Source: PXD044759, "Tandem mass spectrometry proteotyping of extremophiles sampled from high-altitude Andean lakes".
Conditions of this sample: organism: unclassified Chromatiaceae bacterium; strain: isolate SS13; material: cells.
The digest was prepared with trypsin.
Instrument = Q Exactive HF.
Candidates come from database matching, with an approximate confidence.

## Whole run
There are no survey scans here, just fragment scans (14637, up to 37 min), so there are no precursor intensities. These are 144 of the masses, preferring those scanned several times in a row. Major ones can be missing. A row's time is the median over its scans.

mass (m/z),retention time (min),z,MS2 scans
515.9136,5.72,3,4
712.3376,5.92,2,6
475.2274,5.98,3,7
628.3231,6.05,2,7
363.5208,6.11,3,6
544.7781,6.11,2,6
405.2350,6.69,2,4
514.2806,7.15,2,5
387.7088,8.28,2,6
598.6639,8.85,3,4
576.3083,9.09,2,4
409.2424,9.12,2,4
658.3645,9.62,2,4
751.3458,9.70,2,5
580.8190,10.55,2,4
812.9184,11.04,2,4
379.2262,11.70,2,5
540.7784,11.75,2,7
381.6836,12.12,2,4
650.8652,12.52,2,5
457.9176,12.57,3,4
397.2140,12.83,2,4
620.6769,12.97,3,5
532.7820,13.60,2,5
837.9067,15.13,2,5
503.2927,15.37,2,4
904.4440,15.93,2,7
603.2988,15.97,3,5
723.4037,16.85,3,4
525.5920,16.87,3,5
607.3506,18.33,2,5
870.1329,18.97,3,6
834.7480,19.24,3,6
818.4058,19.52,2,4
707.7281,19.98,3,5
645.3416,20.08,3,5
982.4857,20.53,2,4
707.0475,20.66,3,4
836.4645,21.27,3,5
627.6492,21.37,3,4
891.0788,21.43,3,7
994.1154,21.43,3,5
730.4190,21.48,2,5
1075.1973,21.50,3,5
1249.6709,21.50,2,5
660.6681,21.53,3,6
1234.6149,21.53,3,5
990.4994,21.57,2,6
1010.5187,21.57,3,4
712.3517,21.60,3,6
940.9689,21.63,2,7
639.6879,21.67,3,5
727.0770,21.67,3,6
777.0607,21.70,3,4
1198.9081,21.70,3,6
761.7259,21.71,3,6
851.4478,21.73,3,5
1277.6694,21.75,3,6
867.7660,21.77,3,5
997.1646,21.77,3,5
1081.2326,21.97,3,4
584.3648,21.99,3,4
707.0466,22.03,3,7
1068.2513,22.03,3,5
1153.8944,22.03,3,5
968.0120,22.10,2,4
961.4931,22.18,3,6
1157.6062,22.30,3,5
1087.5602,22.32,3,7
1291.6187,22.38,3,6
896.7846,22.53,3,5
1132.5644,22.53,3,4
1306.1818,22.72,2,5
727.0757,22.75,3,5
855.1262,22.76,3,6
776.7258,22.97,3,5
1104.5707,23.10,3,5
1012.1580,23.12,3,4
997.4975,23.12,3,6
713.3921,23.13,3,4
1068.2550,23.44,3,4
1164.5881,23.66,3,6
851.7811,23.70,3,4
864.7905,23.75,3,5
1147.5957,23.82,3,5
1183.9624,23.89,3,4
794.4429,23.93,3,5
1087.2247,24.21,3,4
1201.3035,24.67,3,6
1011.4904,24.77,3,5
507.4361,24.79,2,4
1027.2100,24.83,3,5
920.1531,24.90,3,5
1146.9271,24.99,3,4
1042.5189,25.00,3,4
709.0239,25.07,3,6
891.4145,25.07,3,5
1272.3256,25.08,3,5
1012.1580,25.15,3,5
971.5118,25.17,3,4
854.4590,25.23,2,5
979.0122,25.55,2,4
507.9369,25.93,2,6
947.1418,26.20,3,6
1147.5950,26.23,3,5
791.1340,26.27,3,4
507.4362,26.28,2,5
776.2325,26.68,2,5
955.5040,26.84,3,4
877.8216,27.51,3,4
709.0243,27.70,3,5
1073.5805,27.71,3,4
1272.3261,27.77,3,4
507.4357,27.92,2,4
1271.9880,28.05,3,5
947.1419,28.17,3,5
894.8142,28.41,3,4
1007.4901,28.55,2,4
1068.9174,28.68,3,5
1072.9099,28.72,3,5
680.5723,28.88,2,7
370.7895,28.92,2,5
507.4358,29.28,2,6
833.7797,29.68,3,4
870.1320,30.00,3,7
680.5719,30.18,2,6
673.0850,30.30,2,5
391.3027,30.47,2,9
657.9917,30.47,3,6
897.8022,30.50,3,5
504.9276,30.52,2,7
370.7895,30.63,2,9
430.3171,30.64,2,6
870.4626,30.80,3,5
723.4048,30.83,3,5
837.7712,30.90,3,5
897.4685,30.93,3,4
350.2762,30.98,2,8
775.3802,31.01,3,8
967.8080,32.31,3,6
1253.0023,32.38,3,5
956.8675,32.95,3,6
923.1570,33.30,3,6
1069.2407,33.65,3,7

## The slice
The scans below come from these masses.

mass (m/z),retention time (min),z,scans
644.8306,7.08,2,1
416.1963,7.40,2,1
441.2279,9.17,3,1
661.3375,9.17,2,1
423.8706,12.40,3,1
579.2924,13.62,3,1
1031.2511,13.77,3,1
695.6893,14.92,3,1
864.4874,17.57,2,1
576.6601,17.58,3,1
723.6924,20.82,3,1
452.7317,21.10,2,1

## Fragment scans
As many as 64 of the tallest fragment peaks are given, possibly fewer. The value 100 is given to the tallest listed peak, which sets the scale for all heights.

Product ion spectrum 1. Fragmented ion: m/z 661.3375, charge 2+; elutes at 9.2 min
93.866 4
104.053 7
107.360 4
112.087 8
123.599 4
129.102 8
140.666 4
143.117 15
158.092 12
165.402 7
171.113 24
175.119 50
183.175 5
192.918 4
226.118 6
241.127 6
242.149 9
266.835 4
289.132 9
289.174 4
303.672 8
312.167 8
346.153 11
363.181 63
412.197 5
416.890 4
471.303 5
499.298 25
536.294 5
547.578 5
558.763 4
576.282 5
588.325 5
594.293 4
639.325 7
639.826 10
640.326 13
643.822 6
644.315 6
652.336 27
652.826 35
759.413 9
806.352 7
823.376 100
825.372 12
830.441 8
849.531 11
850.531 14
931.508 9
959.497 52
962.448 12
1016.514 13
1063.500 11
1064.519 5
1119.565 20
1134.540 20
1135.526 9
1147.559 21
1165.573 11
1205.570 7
Matched peaks:
175.119,y1
363.181,y3
823.376,y7
412.197,y7 2+
576.282,y10 2+
171.113,b2
242.149,b3
499.298,b5
759.413,b7
830.441,b8
959.497,b9
1016.514,b10
1147.559,b11
158.092,y1-NH3
289.132,y2-NH3
346.153,y3-NH3
806.352,y7-NH3
962.448,y8-NH3
1063.500,y9-NH3
1134.540,y10-NH3
1205.570,y11-NH3
143.117,a2
471.303,a5
1119.565,a11
652.336,prec-H2O 2+
652.826,prec-NH3 2+
104.053,immonium M
112.087,immonium R-NH3
Best candidate: VAATRPYAEGMR (secure)

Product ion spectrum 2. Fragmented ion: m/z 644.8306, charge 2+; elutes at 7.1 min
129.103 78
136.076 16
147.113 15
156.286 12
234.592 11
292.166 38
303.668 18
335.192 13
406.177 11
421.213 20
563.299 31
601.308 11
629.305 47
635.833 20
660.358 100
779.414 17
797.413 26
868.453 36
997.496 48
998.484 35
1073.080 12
Matched peaks:
147.113,y1
335.192,y3
563.299,y5
660.358,y6
797.413,y7
868.453,y8
997.496,y9
292.166,b2
421.213,b3
629.305,b5
129.103,y1-H2O
601.308,a5
136.076,immonium Y
Best candidate: YKEAHPEVSTK (secure)

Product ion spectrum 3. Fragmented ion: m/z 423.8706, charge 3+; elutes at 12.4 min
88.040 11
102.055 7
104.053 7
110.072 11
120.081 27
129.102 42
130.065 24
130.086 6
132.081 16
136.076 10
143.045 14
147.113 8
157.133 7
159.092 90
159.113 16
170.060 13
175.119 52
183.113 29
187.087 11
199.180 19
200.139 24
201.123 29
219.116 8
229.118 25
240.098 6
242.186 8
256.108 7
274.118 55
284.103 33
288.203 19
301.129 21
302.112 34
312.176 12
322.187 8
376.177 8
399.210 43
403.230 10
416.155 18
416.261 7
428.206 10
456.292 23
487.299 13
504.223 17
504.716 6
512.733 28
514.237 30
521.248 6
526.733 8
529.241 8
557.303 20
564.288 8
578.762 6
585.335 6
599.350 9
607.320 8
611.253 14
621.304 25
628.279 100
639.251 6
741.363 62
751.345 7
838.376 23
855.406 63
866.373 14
Matched peaks:
175.119,y1
312.176,y2
399.210,y3
514.237,y4
628.279,y5
741.363,y6
855.406,y7
428.206,y7 2+
521.248,y8 2+
578.762,y9 2+
229.118,b2
529.241,b4
611.253,y5-NH3
838.376,y7-NH3
512.733,y8-NH3 2+
201.123,a2
274.118,internal-DW-CO
301.129,internal-WN
302.112,internal-DW
416.155,internal-DWN
88.040,immonium D
110.072,immonium H
159.092,immonium W
Best candidate: LDWNINDSHR (secure)

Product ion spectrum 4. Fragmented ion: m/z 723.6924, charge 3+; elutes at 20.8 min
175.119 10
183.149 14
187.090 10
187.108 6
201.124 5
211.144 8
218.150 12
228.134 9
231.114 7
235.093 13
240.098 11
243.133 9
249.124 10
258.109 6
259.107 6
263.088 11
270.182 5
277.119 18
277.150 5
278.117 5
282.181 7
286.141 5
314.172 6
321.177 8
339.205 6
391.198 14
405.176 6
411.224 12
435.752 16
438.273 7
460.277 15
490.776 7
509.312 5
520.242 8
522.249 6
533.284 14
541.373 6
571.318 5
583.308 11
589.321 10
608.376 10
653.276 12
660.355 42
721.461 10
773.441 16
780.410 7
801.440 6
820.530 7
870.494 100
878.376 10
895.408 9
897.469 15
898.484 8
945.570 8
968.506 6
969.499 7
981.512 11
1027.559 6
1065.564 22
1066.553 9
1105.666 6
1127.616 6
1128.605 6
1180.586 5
Matched peaks:
218.150,y2
460.277,y4
589.321,y5
660.355,y6
773.441,y7
870.494,y8
435.752,y8 2+
263.088,b2
653.276,b5
895.408,b7
201.124,y2-NH3
490.776,y9-H2O 2+
878.376,b7-NH3
235.093,a2
183.149,internal-PI-CO
211.144,internal-PI
228.134,internal-LN
240.098,internal-EQ-H2O
243.133,internal-LE
249.124,internal-EF-CO
258.109,internal-EQ
259.107,internal-EF-H2O
277.119,internal-EF
282.181,internal-PIA
314.172,internal-IAE
339.205,internal-QPI
391.198,internal-LNY
405.176,internal-FEQ
411.224,internal-PIAE
520.242,internal-NYLE
Best candidate: MMLNYLEFEQPIAELEAK (secure)

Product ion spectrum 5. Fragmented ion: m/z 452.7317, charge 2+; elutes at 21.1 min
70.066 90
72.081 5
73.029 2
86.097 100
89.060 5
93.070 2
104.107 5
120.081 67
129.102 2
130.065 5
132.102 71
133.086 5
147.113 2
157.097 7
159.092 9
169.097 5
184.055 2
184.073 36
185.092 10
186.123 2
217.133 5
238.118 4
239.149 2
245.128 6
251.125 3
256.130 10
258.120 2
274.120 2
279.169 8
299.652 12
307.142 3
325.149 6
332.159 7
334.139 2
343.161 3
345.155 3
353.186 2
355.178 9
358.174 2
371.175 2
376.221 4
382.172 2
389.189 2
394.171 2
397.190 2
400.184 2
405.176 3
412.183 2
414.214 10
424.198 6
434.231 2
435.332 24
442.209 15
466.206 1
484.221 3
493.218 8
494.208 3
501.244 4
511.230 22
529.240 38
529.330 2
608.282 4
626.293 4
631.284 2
Matched peaks:
132.102,y1
279.169,y2
376.221,y3
185.092,b2
256.130,b3
442.209,b4
529.240,b5
626.293,b6
238.118,b3-H2O
424.198,b4-H2O
511.230,b5-H2O
608.282,b6-H2O
157.097,a2
414.214,a4
501.244,a5
169.097,internal-PA
217.133,internal-PF-CO
245.128,internal-PF
274.120,internal-WS
332.159,internal-SPF
345.155,internal-AWS
355.178,internal-PAW
70.066,immonium P
86.097,immonium L/I
120.081,immonium F
159.092,immonium W
Best candidate: SPAWSPFL (secure)

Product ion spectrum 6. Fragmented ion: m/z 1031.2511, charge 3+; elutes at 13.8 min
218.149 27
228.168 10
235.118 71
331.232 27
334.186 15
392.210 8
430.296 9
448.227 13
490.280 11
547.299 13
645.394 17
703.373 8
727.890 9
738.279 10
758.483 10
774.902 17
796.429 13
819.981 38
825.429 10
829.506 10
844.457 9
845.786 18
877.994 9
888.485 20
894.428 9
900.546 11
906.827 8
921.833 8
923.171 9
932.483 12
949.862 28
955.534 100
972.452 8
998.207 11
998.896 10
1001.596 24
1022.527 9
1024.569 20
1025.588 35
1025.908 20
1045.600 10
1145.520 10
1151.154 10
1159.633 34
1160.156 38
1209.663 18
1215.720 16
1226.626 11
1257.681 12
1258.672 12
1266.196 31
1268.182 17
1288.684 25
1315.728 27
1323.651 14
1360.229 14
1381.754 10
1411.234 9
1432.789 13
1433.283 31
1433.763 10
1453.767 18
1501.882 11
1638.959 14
Matched peaks:
218.149,y2
331.232,y3
430.296,y4
645.394,y6
758.483,y7
829.506,y8
900.546,y9
1001.596,y10
1215.720,y12
1501.882,y15
1638.959,y16
819.981,y16 2+
1159.633,y23 2+
1266.196,y25 2+
1315.728,y26 2+
923.171,y27 3+
1432.789,y28 2+
228.168,b2
1045.600,b10
1453.767,b14
888.485,b17 2+
1151.154,y23-NH3 2+
1257.681,y25-NH3 2+
1025.588,prec-NH3 3+
334.186,internal-PHV
448.227,internal-PHVN
547.299,internal-PHVNV
1433.283,y28 2+ isotope
Best candidate: VKPHVNVGTIGHVDHGKTTLTAAITNVLAK (secure)

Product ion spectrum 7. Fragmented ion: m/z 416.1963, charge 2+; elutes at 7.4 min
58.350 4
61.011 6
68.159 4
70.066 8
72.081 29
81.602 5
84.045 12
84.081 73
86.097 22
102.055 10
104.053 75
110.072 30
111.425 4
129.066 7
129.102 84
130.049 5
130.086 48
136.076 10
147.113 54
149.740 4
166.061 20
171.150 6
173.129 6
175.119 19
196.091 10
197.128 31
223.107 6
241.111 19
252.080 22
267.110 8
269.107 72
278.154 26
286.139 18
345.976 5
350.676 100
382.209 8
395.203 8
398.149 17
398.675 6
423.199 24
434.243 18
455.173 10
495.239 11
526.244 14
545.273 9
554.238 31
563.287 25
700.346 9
Matched peaks:
147.113,y1
278.154,y2
434.243,y4
563.287,y5
700.346,y6
350.676,y6 2+
269.107,b2
398.149,b3
455.173,b4
554.238,b5
129.102,y1-H2O
130.086,y1-NH3
545.273,y5-H2O
241.111,a2
526.244,a5
267.110,internal-HE
286.139,internal-EGV
423.199,internal-HEGV
72.081,immonium V
84.045,immonium E-H2O
84.081,immonium K-NH3
102.055,immonium E
104.053,immonium M
110.072,immonium H
Best candidate: MHEGVMK (secure)

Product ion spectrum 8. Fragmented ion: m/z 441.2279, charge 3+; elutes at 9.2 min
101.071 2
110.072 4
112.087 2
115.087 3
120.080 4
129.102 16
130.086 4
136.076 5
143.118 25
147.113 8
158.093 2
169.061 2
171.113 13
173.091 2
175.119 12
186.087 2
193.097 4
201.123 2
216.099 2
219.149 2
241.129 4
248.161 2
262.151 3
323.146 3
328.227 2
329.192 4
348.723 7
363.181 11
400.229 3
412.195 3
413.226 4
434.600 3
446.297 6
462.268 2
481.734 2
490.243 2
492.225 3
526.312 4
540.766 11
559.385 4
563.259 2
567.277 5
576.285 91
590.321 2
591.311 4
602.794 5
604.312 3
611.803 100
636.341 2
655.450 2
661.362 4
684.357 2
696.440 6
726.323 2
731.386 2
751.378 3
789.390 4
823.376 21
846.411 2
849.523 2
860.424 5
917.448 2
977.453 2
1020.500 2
The same neutral mass as scan 1, in a different charge state and at about the same time. The peaks in common include scan 1's b2, y1, y3, y7, y7 2+ and y10 2+.
Matched peaks:
175.119,y1
363.181,y3
492.225,y4
563.259,y5
726.323,y6
823.376,y7
412.195,y7 2+
490.243,y8 2+
540.766,y9 2+
576.285,y10 2+
611.803,y11 2+
171.113,b2
158.093,y1-NH3
481.734,y8-NH3 2+
567.277,y10-H2O 2+
602.794,y11-H2O 2+
143.118,a2
173.091,internal-AT
329.192,internal-ATR
400.229,internal-AATR
112.087,immonium R-NH3
136.076,immonium Y
Best candidate: VAATRPYAEGMR (secure)

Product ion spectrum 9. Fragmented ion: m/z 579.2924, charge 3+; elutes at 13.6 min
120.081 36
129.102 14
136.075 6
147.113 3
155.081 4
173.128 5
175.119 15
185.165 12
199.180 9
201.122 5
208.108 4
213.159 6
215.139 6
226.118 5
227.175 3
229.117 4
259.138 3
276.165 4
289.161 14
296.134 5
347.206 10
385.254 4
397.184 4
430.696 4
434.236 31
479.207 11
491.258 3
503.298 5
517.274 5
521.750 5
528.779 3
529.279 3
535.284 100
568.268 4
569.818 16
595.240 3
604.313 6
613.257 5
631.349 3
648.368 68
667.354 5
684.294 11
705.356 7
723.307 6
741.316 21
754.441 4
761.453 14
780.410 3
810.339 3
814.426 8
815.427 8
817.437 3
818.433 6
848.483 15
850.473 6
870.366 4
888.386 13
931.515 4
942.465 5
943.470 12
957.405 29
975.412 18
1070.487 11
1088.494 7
Matched peaks:
175.119,y1
276.165,y2
347.206,y3
434.236,y4
535.284,y5
648.368,y6
761.453,y7
848.483,y8
296.134,b3
397.184,b4
613.257,b6
684.294,b7
741.316,b8
888.386,b9
975.412,b10
1088.494,b11
259.138,y2-NH3
517.274,y5-H2O
723.307,b8-H2O
870.366,b9-H2O
957.405,b10-H2O
479.207,b10-H2O 2+
1070.487,b11-H2O
173.128,internal-SL-CO
199.180,internal-LI-CO
201.122,internal-SL
215.139,internal-IT
227.175,internal-LI
120.081,immonium F
Best candidate: TGHTSEAGFSLITSATR (secure)

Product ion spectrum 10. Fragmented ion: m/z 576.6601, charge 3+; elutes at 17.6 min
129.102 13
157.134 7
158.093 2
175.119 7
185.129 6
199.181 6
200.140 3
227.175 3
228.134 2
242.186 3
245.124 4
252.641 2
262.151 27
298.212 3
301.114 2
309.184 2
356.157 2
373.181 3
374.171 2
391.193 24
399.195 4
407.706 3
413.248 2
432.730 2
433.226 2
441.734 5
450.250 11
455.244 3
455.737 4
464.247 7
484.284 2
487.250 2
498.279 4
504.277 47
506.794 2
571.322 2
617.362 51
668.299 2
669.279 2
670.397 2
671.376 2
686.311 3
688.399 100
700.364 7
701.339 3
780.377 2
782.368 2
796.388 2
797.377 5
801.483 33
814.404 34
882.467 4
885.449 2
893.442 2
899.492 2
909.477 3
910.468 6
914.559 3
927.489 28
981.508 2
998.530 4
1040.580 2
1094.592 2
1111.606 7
Matched peaks:
175.119,y1
262.151,y2
391.193,y3
504.277,y4
252.641,y4 2+
617.362,y5
309.184,y5 2+
688.399,y6
801.483,y7
914.559,y8
242.186,b2
413.248,b4
571.322,b6
700.364,b7
814.404,b8
407.706,b8 2+
927.489,b9
464.247,b9 2+
1040.580,b10
1111.606,b11
158.093,y1-NH3
245.124,y2-NH3
373.181,y3-H2O
487.250,y4-NH3
671.376,y6-NH3
796.388,b8-H2O
797.377,b8-NH3
399.195,b8-NH3 2+
909.477,b9-H2O
910.468,b9-NH3
455.244,b9-H2O 2+
455.737,b9-NH3 2+
1094.592,b11-NH3
899.492,a9
157.134,internal-LA-CO
185.129,internal-LA
199.181,internal-LL-CO
200.140,internal-NL-CO
227.175,internal-LL
228.134,internal-NL
298.212,internal-LLA
301.114,internal-GEN
Best candidate: LKGNTGENLLALLESR (probable); else KLGNTGENLLALLESR (outside chance)
The order of two neighbouring residues is in doubt.

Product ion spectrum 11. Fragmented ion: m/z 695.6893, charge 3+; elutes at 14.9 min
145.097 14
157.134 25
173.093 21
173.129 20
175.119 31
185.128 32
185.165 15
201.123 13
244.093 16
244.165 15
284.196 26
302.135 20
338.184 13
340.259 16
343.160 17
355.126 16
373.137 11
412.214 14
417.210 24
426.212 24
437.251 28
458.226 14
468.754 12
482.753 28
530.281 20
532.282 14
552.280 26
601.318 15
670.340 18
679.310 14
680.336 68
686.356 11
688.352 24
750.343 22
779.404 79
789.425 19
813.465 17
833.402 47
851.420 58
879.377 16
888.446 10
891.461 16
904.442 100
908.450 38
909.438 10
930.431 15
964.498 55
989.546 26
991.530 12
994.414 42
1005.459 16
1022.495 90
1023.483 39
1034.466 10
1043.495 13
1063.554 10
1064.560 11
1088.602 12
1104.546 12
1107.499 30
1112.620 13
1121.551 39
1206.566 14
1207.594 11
Matched peaks:
175.119,y1
338.184,y2
437.251,y3
552.280,y4
680.336,y5
779.404,y6
908.450,y7
1022.495,y8
1121.551,y9
530.281,b5
601.318,b6
688.352,b7
851.420,b8
426.212,b8 2+
964.498,b9
482.753,b9 2+
1063.554,b10
532.282,b10 2+
1005.459,y8-NH3
1104.546,y9-NH3
670.340,b7-H2O
833.402,b8-H2O
417.210,b8-H2O 2+
244.093,internal-NE
343.160,internal-VNE
1064.560,b10 isotope
Best candidate: GVHHVASYIVNEVQDVYR (secure)

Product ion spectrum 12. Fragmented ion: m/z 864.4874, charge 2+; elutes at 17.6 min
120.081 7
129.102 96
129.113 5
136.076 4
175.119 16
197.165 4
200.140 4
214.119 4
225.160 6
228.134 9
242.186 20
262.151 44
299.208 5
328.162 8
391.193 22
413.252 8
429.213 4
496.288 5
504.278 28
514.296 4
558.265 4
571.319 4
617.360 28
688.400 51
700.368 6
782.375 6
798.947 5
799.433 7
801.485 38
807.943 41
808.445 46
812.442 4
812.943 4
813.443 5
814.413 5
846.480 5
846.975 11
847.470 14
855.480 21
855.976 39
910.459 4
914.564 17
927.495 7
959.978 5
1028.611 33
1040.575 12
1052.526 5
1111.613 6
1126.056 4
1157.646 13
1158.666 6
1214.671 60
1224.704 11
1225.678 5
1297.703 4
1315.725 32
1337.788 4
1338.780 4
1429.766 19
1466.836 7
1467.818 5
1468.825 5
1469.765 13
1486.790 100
The same neutral mass as scan 10, in a different charge state and at about the same time. The peaks in common include scan 10's y1, y2, y3, y4, y5, y6, y7 and y8.
Matched peaks:
175.119,y1
262.151,y2
391.193,y3
504.278,y4
617.360,y5
688.400,y6
801.485,y7
914.564,y8
1028.611,y9
1157.646,y10
1214.671,y11
1315.725,y12
1429.766,y13
1486.790,y14
807.943,y15 2+
242.186,b2
299.208,b3
413.252,b4
514.296,b5
571.319,b6
700.368,b7
814.413,b8
927.495,b9
1040.575,b10
1111.613,b11
1224.704,b12
1337.788,b13
1466.836,b14
1297.703,y12-H2O
1469.765,y14-NH3
798.947,y15-H2O 2+
799.433,y15-NH3 2+
225.160,b2-NH3
496.288,b5-H2O
910.459,b9-NH3
855.480,prec-H2O 2+
855.976,prec-NH3 2+
200.140,internal-NL-CO
228.134,internal-NL
129.113,immonium R
808.445,y15 2+ isotope
1338.780,b13 isotope
Best candidate: LKGNTGENLLALLESR (secure)

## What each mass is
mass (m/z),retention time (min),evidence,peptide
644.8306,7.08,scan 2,YKEAHPEVSTK
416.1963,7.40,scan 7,MHEGVMK
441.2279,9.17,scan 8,VAATRPYAEGMR
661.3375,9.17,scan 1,VAATRPYAEGMR
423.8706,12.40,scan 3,LDWNINDSHR
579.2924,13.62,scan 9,TGHTSEAGFSLITSATR
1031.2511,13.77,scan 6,VKPHVNVGTIGHVDHGKTTLTAAITNVLAK
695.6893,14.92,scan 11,GVHHVASYIVNEVQDVYR
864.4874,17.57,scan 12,LKGNTGENLLALLESR
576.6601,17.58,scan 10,LKGNTGENLLALLESR
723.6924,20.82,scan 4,MMLNYLEFEQPIAELEAK
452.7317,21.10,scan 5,SPAWSPFL